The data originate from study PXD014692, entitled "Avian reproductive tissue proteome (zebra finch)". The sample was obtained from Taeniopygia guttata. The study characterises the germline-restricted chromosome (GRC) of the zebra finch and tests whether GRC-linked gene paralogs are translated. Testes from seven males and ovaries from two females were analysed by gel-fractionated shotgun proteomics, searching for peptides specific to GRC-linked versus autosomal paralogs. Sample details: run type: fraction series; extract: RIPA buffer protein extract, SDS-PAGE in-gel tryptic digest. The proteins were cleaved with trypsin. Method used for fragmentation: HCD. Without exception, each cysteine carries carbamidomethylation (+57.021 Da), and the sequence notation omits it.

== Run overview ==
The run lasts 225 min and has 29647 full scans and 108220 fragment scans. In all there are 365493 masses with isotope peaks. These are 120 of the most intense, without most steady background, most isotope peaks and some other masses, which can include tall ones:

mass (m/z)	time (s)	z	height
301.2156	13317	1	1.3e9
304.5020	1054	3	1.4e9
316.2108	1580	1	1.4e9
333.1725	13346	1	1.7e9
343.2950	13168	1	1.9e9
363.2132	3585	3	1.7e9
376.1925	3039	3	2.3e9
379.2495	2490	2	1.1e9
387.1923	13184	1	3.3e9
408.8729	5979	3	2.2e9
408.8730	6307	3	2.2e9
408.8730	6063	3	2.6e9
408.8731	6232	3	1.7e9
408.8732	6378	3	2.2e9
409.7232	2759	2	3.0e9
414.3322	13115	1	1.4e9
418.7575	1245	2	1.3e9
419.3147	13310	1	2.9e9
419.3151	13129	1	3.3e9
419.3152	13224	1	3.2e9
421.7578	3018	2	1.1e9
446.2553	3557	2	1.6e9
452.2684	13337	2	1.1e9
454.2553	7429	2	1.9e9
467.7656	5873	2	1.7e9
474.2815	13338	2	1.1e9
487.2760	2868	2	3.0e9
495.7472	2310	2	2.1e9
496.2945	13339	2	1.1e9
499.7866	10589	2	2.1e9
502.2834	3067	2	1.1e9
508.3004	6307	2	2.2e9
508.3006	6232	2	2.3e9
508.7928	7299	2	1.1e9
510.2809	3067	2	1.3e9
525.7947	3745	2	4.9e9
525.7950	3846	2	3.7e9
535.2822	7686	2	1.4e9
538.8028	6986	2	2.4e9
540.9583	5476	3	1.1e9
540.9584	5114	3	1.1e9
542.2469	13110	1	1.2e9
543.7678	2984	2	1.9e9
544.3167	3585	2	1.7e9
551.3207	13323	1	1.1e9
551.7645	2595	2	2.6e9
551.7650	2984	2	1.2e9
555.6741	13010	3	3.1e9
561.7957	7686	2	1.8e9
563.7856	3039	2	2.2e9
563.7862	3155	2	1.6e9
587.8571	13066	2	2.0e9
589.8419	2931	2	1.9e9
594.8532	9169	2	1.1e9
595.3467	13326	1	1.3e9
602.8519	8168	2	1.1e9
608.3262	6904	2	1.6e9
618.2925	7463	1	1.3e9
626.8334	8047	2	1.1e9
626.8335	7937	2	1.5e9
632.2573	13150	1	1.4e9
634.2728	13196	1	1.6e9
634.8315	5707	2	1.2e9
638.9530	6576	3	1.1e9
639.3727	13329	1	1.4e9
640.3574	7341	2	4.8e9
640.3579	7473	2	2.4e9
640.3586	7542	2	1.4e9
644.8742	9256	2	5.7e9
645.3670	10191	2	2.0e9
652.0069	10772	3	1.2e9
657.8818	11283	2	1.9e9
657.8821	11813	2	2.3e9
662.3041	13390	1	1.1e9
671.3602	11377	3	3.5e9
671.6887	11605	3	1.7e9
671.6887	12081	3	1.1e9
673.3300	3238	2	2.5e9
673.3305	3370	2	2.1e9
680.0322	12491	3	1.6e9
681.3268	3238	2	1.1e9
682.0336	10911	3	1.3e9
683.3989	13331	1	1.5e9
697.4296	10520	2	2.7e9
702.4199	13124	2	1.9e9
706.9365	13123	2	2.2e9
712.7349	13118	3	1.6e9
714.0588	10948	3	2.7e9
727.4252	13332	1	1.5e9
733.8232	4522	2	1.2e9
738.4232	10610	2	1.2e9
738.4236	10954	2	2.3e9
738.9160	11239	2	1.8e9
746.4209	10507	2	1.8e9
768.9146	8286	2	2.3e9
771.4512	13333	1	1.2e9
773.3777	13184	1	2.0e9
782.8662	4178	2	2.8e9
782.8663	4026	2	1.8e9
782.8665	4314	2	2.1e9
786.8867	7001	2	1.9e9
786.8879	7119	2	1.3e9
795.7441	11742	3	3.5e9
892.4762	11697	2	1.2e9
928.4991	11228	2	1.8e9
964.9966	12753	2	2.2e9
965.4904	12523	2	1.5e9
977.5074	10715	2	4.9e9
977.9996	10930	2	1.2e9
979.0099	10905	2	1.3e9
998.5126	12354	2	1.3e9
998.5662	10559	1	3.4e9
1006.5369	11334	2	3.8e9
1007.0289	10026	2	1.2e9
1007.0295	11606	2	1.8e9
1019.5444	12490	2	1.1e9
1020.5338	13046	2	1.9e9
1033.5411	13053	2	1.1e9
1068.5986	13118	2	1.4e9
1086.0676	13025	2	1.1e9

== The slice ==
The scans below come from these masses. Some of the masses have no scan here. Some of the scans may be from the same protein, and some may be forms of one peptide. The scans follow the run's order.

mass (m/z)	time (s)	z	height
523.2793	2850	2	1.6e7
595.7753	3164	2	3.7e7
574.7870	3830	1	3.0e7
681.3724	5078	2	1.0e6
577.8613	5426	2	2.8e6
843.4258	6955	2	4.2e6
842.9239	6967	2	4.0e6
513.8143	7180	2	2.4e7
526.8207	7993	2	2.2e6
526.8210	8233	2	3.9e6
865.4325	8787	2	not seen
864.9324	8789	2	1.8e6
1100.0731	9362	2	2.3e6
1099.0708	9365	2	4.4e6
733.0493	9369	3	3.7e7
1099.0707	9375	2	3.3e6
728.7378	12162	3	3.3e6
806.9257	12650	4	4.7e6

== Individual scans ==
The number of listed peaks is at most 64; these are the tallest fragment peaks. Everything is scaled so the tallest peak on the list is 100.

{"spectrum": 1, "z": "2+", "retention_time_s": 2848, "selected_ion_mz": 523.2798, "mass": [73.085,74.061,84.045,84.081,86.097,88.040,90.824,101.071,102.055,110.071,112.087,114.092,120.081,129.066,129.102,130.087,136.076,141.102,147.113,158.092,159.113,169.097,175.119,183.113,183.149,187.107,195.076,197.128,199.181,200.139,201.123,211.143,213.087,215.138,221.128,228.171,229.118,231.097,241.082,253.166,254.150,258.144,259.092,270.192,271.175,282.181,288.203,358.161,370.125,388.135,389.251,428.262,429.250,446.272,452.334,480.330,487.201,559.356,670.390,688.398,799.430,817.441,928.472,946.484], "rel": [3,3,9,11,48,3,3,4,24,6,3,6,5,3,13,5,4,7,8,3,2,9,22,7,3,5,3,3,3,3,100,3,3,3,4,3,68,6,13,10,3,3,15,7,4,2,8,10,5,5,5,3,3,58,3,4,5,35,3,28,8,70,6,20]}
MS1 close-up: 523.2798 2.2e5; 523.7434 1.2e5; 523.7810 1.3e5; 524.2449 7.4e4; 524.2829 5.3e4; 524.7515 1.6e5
Sequence: VEEEIGTLR
Confidence: 99%
From: TPD52 like 2 (TPD52L2, A0A674GJN1)
Fragment matches: 175.119 is y1 +R, 288.203 is y2 +L, 389.251 is y3 +T, 446.272 is y4 +G, 559.356 is y5 +I, 688.398 is y6 +E, 817.441 is y7 +E, 946.484 is y8 +E, 229.118 is b2 +VE, 358.161 is b3 +E, 487.201 is b4 +E, 158.092 is y1-17, 270.192 is y2-18, 271.175 is y2-17, 428.262 is y4-18, 429.250 is y4-17, 670.390 is y6-18, 799.430 is y7-18, 928.472 is y8-18, 201.123 is a2, 197.128 is TL-18 internal, 215.138 is TL internal, 231.097 is EE-28 internal, 241.082 is EE-18 internal, 259.092 is EE internal, 370.125 is EEE-18 internal, 388.135 is EEE internal, 74.061 is T immonium, 84.045 is E-18 immonium, 86.097 is L/I immonium, 102.055 is E immonium, 112.087 is R-17 immonium

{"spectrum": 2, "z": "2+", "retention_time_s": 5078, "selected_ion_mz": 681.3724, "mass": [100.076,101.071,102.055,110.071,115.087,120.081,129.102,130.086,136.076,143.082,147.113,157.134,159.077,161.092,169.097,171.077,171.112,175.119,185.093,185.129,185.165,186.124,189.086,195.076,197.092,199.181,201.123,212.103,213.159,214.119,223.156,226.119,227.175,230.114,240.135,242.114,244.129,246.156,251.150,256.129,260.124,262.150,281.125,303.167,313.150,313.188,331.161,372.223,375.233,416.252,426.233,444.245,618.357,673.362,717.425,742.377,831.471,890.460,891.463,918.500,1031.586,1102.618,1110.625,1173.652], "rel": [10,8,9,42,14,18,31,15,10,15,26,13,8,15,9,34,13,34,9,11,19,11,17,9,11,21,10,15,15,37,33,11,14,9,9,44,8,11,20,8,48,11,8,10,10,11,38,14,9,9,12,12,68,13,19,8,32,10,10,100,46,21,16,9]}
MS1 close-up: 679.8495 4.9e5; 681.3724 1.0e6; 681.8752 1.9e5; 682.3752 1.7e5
Sequence: TSAALSNVGSVISR
Confidence: 99%
From: TPD52 like 2 (TPD52L2, A0A674GJN1)
Fragment matches: 175.119 is y1 +R, 262.150 is y2 +S, 375.233 is y3 +I, 618.357 is y6 +GSV, 717.425 is y7 +V, 831.471 is y8 +N, 918.500 is y9 +S, 1031.586 is y10 +L, 1102.618 is y11 +A, 1173.652 is y12 +A, 189.086 is b2 +TS, 260.124 is b3 +A, 331.161 is b4 +A, 444.245 is b5 +L, 171.077 is b2-18, 242.114 is b3-18, 313.150 is b4-18, 426.233 is b5-18, 161.092 is a2, 303.167 is a4, 416.252 is a5, 115.087 is AA-28 internal, 143.082 is AA internal, 157.134 is AL-28 internal, 159.077 is SA internal, 185.129 is AL internal, 185.165 is VI-28 internal, 186.124 is NV-28 internal, 201.123 is LS internal, 212.103 is SAA-18 internal, 213.159 is VI internal, 214.119 is NV internal, 226.119 is VGS-18 internal, 230.114 is SAA internal, 244.129 is VGS internal

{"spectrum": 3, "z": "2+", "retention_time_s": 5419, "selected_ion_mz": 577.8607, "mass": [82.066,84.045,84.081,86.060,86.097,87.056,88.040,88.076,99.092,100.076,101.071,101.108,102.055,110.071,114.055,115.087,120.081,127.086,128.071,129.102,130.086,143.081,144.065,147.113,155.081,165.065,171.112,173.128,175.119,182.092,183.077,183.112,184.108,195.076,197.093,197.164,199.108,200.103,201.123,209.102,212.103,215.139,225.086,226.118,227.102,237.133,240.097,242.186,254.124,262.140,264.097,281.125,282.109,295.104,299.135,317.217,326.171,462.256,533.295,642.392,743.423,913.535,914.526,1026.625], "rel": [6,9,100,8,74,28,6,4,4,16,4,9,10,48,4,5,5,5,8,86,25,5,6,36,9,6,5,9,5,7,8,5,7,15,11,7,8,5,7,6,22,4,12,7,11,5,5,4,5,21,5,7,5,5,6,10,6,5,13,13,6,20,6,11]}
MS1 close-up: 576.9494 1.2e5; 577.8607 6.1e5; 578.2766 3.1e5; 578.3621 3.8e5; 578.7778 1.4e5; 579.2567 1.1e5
Sequence: KLGLTPLDGLK
Confidence: 99%
From: TPD52 like 2 (TPD52L2, A0A674GJN1)
Fragment matches: 147.113 is y1 +K, 317.217 is y3 +GL, 743.423 is y7, 913.535 is y9 +GL, 1026.625 is y10 +L, 242.186 is b2 +KL, 129.102 is y1-18, 130.086 is y1-17, 101.108 is a1, 326.171 is PLD internal, 84.081 is K-17 immonium, 86.097 is L/I immonium, 88.040 is D immonium

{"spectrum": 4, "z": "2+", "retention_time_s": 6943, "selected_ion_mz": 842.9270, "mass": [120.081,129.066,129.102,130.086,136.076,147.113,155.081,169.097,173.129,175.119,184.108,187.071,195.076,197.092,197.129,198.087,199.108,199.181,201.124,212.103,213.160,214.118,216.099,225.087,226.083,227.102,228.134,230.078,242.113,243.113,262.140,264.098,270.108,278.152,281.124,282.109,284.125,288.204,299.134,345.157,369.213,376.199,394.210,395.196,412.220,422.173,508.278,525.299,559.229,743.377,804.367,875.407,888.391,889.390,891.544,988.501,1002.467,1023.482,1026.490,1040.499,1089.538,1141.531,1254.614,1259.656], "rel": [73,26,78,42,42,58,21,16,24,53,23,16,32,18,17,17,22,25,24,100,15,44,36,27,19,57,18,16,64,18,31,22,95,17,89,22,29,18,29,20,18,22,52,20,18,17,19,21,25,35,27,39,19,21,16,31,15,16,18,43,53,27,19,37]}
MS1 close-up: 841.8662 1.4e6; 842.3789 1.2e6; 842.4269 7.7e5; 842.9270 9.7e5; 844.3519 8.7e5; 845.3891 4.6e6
Sequence: GAAPEGLTLAEEEELR
Confidence: 99%
From: TPD52 like 2 (TPD52L2, A0A674GJN1)
Fragment matches: 175.119 is y1 +R, 288.204 is y2 +L, 804.367 is y6, 875.407 is y7 +A, 988.501 is y8 +L, 1089.538 is y9 +T, 1259.656 is y11 +GL, 743.377 is y13^2 +PE, 129.066 is b2 +GA

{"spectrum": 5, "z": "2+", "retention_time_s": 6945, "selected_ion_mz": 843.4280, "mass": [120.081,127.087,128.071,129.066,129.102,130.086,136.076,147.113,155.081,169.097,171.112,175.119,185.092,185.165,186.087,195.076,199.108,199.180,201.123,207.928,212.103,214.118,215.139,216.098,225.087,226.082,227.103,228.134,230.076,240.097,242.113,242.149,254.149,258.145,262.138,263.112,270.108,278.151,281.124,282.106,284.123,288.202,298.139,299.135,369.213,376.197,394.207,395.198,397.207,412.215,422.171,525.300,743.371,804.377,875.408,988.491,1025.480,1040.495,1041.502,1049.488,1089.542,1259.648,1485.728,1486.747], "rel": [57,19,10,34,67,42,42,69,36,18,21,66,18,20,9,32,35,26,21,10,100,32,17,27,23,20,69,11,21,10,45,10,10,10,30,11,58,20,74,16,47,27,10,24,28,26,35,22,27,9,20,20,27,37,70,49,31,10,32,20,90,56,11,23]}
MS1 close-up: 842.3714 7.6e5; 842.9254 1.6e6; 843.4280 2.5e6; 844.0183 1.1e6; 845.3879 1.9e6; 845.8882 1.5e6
Sequence: GAAPEGLTLAEEEELR as its M+1 isotope
Confidence: 99%
From: TPD52 like 2 (TPD52L2, A0A674GJN1)
Fragment matches: 175.119 is y1 +R, 288.202 is y2 +L, 804.377 is y6, 875.408 is y7 +A, 988.491 is y8 +L, 1089.542 is y9 +T, 1259.648 is y11 +GL, 1485.728 is y13 +PE, 743.371 is y13^2, 129.066 is b2 +GA, 284.123 is PEG internal, 298.139 is APE internal, 397.207 is PEGL internal

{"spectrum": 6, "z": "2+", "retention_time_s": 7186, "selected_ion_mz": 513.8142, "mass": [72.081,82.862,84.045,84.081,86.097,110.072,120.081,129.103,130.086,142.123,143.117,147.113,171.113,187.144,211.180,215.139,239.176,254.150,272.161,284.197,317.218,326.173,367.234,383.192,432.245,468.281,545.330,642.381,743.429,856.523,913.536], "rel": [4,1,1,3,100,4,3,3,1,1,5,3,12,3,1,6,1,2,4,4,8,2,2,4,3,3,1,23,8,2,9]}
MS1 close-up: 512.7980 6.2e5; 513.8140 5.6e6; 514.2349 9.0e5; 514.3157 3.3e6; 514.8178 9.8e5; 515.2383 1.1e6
Relative to scan 3, the neutral mass is about 128.09 Da lighter. Recurring here: that scan's y1, y3, y7 and y9.
Sequence: LGLTPLDGLK
Confidence: 99%
From: TPD52 like 2 (TPD52L2, A0A674GJN1)
Fragment matches: 147.113 is y1 +K, 317.218 is y3 +GL, 432.245 is y4 +D, 545.330 is y5 +L, 642.381 is y6 +P, 743.429 is y7 +T, 913.536 is y9 +GL, 171.113 is b2 +LG, 284.197 is b3 +L, 129.103 is y1-18, 130.086 is y1-17, 367.234 is b4-18, 143.117 is a2, 187.144 is LT-28 internal, 215.139 is LT internal, 254.150 is GLT-18 internal, 272.161 is GLT internal, 326.173 is PLD internal, 383.192 is PLDG internal, 84.081 is K-17 immonium, 86.097 is L/I immonium

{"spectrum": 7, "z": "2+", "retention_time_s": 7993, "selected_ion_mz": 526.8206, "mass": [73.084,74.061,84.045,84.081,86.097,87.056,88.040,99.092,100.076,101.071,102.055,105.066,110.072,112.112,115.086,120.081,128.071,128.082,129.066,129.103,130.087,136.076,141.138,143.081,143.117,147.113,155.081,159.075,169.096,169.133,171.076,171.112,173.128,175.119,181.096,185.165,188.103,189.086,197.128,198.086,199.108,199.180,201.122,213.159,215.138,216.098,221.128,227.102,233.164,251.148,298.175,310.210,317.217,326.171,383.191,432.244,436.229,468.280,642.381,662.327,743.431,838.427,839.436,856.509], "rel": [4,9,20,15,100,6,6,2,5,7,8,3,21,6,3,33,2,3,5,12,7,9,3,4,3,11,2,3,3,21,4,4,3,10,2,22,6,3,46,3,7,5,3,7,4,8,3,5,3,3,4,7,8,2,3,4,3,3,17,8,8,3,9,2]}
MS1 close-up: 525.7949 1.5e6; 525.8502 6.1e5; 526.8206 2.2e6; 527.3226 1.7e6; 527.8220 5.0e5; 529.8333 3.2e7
Relative to scan 6, this peptide measures about 26.01 Da heavier. Recurring here: that scan's y1, y3, y4, y6 and y7. Moved by the same mass: scan 6's b2 to 197.128, b3 to 310.210.
Sequence: [+26.0157]-LGLTPLDGLK
Confidence: 85%
From: TPD52 like 2 (TPD52L2, A0A674GJN1)
Fragment matches: 147.113 is y1 +K, 317.217 is y3 +GL, 432.244 is y4 +D, 642.381 is y6 +PL, 743.431 is y7 +T, 856.509 is y8 +L, 197.128 is b2 +[+26.0157]-LG, 310.210 is b3 +L, 129.103 is y1-18, 130.087 is y1-17, 112.112 is a1, 169.133 is a2, 143.117 is GL-28 internal, 171.112 is GL internal, 181.096 is TP-18 internal, 199.108 is TP internal, 215.138 is LT internal, 326.171 is PLD internal, 383.191 is PLDG internal, 74.061 is T immonium, 84.081 is K-17 immonium, 86.097 is L/I immonium, 88.040 is D immonium

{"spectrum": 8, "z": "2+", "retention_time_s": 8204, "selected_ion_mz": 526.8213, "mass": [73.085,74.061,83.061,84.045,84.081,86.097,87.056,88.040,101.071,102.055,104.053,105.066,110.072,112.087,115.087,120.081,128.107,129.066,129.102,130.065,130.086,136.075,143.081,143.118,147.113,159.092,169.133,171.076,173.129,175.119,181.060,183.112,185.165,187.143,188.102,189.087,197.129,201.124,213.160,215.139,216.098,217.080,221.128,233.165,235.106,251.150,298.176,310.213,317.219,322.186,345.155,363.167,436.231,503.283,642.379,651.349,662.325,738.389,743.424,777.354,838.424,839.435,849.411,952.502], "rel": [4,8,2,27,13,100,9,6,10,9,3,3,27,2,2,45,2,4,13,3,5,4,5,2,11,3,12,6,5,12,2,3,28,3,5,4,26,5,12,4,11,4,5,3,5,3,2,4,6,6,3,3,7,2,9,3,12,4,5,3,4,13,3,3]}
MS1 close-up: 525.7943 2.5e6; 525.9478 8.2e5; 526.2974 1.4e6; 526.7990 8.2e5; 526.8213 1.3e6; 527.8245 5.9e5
The same precursor as scan 7, but 4 min later. Shared peaks include that scan's b2, b3, y1, y3, y6 and y7.
Sequence: [+26.0157]-LGLTPLDGLK
Confidence: 60%
From: TPD52 like 2 (TPD52L2, A0A674GJN1), if the peptide is right
Fragment matches: 147.113 is y1 +K, 317.219 is y3 +GL, 642.379 is y6 +PLD, 743.424 is y7 +T, 197.129 is b2 +[+26.0157]-LG, 310.213 is b3 +L, 129.102 is y1-18, 130.086 is y1-17, 169.133 is a2, 74.061 is T immonium, 84.081 is K-17 immonium, 86.097 is L/I immonium, 88.040 is D immonium

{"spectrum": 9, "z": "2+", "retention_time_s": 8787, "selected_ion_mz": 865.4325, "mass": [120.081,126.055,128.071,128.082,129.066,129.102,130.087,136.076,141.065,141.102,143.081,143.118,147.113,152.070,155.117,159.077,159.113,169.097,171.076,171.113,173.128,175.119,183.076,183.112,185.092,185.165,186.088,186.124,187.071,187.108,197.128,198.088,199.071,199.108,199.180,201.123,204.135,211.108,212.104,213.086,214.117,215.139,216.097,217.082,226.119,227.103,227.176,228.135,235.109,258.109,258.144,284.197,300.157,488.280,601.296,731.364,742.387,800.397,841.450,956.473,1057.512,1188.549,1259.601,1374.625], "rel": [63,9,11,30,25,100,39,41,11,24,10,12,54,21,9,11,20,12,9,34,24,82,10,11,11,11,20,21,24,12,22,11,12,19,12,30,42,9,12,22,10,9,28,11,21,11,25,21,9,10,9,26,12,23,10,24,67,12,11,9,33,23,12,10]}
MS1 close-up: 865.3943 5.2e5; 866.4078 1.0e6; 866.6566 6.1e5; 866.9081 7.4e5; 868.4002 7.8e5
Sequence: GLLADAMTDVPVDNAAR as its M+1 isotope
Confidence: 99%
From: TPD52 like 2 (TPD52L2, A0A674GJN1)
Fragment matches: 175.119 is y1 +R, 742.387 is y7, 841.450 is y8 +V, 956.473 is y9 +D, 1057.512 is y10 +T, 1188.549 is y11 +M, 1259.601 is y12 +A, 1374.625 is y13 +D, 171.113 is b2 +GL, 284.197 is b3 +L, 143.118 is a2, 258.109 is ADA internal, 300.157 is LAD internal

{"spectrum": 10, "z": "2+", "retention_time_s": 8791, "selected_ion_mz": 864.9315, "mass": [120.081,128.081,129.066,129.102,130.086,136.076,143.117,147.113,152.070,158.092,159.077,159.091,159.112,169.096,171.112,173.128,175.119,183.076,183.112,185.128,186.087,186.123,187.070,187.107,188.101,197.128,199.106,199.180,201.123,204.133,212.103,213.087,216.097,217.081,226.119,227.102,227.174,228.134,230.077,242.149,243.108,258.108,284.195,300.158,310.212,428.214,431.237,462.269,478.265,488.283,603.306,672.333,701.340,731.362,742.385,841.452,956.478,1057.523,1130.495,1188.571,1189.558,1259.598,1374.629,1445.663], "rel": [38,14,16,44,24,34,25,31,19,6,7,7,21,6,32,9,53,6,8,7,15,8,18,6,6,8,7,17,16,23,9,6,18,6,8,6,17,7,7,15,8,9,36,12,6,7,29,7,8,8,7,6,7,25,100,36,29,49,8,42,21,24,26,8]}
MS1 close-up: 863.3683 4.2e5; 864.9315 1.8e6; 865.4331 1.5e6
Sequence: GLLADAMTDVPVDNAAR
Confidence: 99%
From: TPD52 like 2 (TPD52L2, A0A674GJN1)
Fragment matches: 175.119 is y1 +R, 431.237 is y4 +NAA, 742.385 is y7 +PVD, 841.452 is y8 +V, 956.478 is y9 +D, 1057.523 is y10 +T, 1188.571 is y11 +M, 1259.598 is y12 +A, 1374.629 is y13 +D, 1445.663 is y14 +A, 171.112 is b2 +GL, 284.195 is b3 +L, 672.333 is b7, 158.092 is y1-17, 143.117 is a2, 159.077 is AD-28 internal, 185.128 is LA internal, 186.087 is NA internal, 187.070 is AD internal, 197.128 is VP internal, 199.180 is LL-28 internal, 217.081 is TD internal, 227.174 is LL internal, 230.077 is DN internal, 258.108 is ADA internal

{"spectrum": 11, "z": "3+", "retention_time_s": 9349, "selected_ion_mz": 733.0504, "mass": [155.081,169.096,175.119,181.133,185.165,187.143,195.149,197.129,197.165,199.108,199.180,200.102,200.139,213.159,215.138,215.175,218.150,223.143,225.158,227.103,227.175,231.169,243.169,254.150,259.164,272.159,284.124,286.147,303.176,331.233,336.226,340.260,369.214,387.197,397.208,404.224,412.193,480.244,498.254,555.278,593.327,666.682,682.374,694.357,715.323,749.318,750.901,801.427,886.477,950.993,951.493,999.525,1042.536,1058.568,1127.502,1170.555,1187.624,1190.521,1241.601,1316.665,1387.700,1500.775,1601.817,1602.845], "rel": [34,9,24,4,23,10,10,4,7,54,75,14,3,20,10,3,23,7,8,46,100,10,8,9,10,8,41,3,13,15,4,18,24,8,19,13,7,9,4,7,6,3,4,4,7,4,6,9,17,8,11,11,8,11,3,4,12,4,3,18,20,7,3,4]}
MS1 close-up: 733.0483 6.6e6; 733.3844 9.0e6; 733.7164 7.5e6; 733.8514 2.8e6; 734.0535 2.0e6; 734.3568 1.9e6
Relative to scan 4, this peptide measures about 512.29 Da heavier. Moved by the same mass, divided by the ion's charge: scan 4's y6 to 1316.665 (y11 here), y7 to 1387.700 (y12 here), y8 to 1500.775 (y13 here), y9 to 1601.817 (y14 here), y13^2 to 999.525 (y18^2 here).
Sequence: GAAPEGLTLAEEEELRAELAK
Confidence: 99%
From: TPD52 like 2 (TPD52L2, A0A674GJN1)
Fragment matches: 218.150 is y2 +AK, 331.233 is y3 +L, 1058.568 is y9, 1187.624 is y10 +E, 1316.665 is y11 +E, 1387.700 is y12 +A, 694.357 is y12^2, 1500.775 is y13 +L, 750.901 is y13^2, 1601.817 is y14 +T, 801.427 is y14^2, 886.477 is y16^2 +GL, 950.993 is y17^2 +E, 999.525 is y18^2 +P, 666.682 is y18^3, 200.102 is b3 +GAA, 200.139 is y2-18, 951.493 is y17^2 isotope

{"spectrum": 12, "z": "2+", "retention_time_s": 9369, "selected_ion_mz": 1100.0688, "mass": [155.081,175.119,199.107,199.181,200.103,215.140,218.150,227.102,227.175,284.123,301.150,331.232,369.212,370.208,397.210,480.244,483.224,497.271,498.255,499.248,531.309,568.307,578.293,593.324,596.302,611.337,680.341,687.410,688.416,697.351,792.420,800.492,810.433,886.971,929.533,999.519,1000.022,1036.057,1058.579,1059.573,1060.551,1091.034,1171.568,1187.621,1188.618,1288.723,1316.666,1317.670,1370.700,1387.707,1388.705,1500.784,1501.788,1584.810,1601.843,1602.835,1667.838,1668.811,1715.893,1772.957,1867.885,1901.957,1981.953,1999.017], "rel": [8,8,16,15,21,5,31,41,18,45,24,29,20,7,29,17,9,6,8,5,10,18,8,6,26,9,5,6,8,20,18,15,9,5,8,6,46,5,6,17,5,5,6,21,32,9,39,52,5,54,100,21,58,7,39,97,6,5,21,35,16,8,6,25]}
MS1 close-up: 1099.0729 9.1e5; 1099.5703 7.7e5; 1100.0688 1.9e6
Sequence: GAAPEGLTLAEEEELRAELAK as its M+2 isotope
Confidence: 99%
From: TPD52 like 2 (TPD52L2, A0A674GJN1)
Fragment matches: 218.150 is y2 +AK, 331.232 is y3 +L, 531.309 is y5 +AE, 687.410 is y6 +R, 800.492 is y7 +L, 929.533 is y8 +E, 1058.579 is y9 +E, 1187.621 is y10 +E, 1316.666 is y11 +E, 1387.707 is y12 +A, 1500.784 is y13 +L, 1601.843 is y14 +T, 999.519 is y18^2, 200.103 is b3 +GAA, 483.224 is b6 +PEG, 596.302 is b7 +L, 697.351 is b8 +T, 810.433 is b9 +L, 1584.810 is y14-17, 578.293 is b7-18, 792.420 is b9-18, 568.307 is a7, 284.123 is PEG internal, 397.210 is PEGL internal, 498.255 is PEGLT internal, 611.337 is PEGLTL internal, 688.416 is y6 isotope, 1000.022 is y18^2 isotope, 1059.573 is y9 isotope, 1188.618 is y10 isotope, 1317.670 is y11 isotope, 1388.705 is y12 isotope, 1501.788 is y13 isotope, 1602.835 is y14 isotope

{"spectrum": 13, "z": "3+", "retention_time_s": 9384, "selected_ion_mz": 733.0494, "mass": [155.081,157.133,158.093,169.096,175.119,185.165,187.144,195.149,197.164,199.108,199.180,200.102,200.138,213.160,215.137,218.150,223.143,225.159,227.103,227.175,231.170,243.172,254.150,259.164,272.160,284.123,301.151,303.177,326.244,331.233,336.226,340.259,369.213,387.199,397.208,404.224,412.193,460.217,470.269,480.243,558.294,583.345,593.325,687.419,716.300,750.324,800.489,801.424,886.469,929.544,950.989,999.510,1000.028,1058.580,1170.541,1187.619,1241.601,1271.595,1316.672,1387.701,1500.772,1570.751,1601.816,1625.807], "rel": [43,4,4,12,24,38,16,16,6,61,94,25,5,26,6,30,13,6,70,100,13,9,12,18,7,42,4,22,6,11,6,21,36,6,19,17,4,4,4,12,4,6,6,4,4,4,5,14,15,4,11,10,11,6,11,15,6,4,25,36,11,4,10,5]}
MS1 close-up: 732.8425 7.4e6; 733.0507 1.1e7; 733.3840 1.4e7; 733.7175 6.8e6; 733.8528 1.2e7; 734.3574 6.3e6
Same precursor as scan 11. The peaks in common include scan 11's y11, y12, y13, y14, y14^2, y16^2, y17^2 and y18^2.
Sequence: GAAPEGLTLAEEEELRAELAK
Confidence: 99%
From: TPD52 like 2 (TPD52L2, A0A674GJN1)
Fragment matches: 218.150 is y2 +AK, 331.233 is y3 +L, 687.419 is y6 +RAE, 800.489 is y7 +L, 929.544 is y8 +E, 1058.580 is y9 +E, 1187.619 is y10 +E, 1316.672 is y11 +E, 1387.701 is y12 +A, 1500.772 is y13 +L, 1601.816 is y14 +T, 801.424 is y14^2, 886.469 is y16^2 +GL, 950.989 is y17^2 +E, 999.510 is y18^2 +P, 200.102 is b3 +GAA, 200.138 is y2-18, 254.150 is GLT-18 internal, 272.160 is GLT internal, 284.123 is PEG internal, 397.208 is PEGL internal, 470.269 is ELRA internal

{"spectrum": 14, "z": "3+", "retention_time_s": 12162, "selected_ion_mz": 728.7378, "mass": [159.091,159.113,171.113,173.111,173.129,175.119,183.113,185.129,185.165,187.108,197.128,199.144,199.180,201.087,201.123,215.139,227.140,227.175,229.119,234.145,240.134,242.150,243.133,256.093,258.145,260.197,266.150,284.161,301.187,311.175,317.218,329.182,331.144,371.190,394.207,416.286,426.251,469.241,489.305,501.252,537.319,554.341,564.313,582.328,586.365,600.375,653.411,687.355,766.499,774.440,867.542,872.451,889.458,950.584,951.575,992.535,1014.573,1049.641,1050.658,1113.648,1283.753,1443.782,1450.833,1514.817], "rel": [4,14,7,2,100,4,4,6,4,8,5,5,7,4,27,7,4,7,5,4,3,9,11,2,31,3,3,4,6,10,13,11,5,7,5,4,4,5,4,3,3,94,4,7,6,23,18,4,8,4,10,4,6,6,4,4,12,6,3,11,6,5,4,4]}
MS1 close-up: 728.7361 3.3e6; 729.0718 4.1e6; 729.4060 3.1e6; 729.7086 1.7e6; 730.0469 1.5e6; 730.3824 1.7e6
Sequence: SIGALEVACGIVM[+15.9949]TLVPGRPK
Confidence: 99%
From: Novel acetylcholine receptor chaperone (TMEM35A, A0A674GZM7)
Fragment matches: 554.341 is y5, 653.411 is y6 +V, 766.499 is y7 +L, 867.542 is y8 +T, 1014.573 is y9 +M[+15.9949], 1113.648 is y10 +V, 1283.753 is y12 +GI, 1443.782 is y13 +C, 1514.817 is y14 +A, 992.535 is y19^2, 201.123 is b2 +SI, 258.145 is b3 +G, 329.182 is b4 +A, 227.140 is y2-17, 537.319 is y5-17, 950.584 is y9-64, 1049.641 is y10-64, 183.113 is b2-18, 240.134 is b3-18, 311.175 is b4-18, 173.129 is a2, 301.187 is a4, 171.113 is IG internal, 185.129 is AL internal, 197.128 is VP internal, 215.139 is TL internal, 229.119 is EV internal, 242.150 is IGA internal, 243.133 is LE internal, 331.144 is VAC internal, 371.190 is GALE internal

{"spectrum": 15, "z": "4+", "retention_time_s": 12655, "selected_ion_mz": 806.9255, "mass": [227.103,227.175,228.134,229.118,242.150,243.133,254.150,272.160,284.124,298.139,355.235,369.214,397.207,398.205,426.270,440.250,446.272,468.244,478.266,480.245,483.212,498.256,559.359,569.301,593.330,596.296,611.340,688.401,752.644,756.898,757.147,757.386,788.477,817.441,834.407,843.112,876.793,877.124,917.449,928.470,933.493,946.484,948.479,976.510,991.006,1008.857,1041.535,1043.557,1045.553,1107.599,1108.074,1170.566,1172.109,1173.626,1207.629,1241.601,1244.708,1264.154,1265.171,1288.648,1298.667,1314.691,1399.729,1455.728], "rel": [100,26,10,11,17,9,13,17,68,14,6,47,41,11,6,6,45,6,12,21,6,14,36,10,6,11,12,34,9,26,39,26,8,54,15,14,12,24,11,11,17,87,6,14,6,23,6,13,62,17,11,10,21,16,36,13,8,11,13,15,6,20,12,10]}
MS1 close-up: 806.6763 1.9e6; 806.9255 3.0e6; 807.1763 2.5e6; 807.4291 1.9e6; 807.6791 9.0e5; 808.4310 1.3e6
Sequence: GAAPEGLTLAEEEELRAELAKVEEEIGTLR as its M+1 isotope
Confidence: 99%
From: TPD52 like 2 (TPD52L2, A0A674GJN1)
Fragment matches: 446.272 is y4, 559.359 is y5 +I, 688.401 is y6 +E, 817.441 is y7 +E, 946.484 is y8 +E, 1045.553 is y9 +V, 1173.626 is y10 +K, 1244.708 is y11 +A, 1107.599 is y19^2, 1172.109 is y20^2 +E, 1207.629 is y21^2 +A, 1264.154 is y22^2 +L, 843.112 is y22^3, 1314.691 is y23^2 +T, 876.793 is y23^3, 1399.729 is y25^2 +GL, 933.493 is y25^3, 976.510 is y26^3 +E, 1008.857 is y27^3 +P, 756.898 is y27^4, 483.212 is b6, 596.296 is b7 +L, 928.470 is y8-18, 1455.728 is y26-17^2, 227.103 is PE internal, 229.118 is VE internal, 243.133 is EL internal, 254.150 is GLT-18 internal, 272.160 is GLT internal, 284.124 is PEG internal, 298.139 is APE internal, 397.207 is PEGL internal, 498.256 is PEGLT internal, 611.340 is PEGLTL internal, 757.147 is y27^4 isotope, 877.124 is y23^3 isotope

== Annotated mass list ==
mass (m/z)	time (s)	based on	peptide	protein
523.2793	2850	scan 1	VEEEIGTLR	TPD52L2
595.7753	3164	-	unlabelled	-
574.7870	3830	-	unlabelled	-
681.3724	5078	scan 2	TSAALSNVGSVISR	TPD52L2
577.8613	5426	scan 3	KLGLTPLDGLK	TPD52L2
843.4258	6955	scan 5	GAAPEGLTLAEEEELR as its M+1 isotope	TPD52L2
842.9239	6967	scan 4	GAAPEGLTLAEEEELR	TPD52L2
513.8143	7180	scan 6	LGLTPLDGLK	TPD52L2
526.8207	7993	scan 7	[+26.0157]-LGLTPLDGLK	TPD52L2
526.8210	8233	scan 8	[+26.0157]-LGLTPLDGLK (uncertain)	TPD52L2, if the peptide is right
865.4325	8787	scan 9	GLLADAMTDVPVDNAAR as its M+1 isotope	TPD52L2
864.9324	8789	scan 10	GLLADAMTDVPVDNAAR	TPD52L2
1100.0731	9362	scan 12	GAAPEGLTLAEEEELRAELAK as its M+2 isotope	TPD52L2
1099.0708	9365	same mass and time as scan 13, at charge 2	GAAPEGLTLAEEEELRAELAK	TPD52L2
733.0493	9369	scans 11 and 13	GAAPEGLTLAEEEELRAELAK	TPD52L2
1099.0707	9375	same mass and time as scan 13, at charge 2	GAAPEGLTLAEEEELRAELAK	TPD52L2
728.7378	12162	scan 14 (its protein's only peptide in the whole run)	SIGALEVACGIVM[+15.9949]TLVPGRPK	TMEM35A (rests on one peptide)
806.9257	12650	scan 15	GAAPEGLTLAEEEELRAELAKVEEEIGTLR as its M+1 isotope	TPD52L2

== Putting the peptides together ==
- Scans 1, 2, 3, 4, 5, 6, 7, 9, 10, 11, 12, 13 and 15: 8 peptides of TPD52 like 2 (TPD52L2, A0A674GJN1). These scans cover residues 35-81, 97-107 and 177-190 of its 243 residues. Scan 8 may belong here too.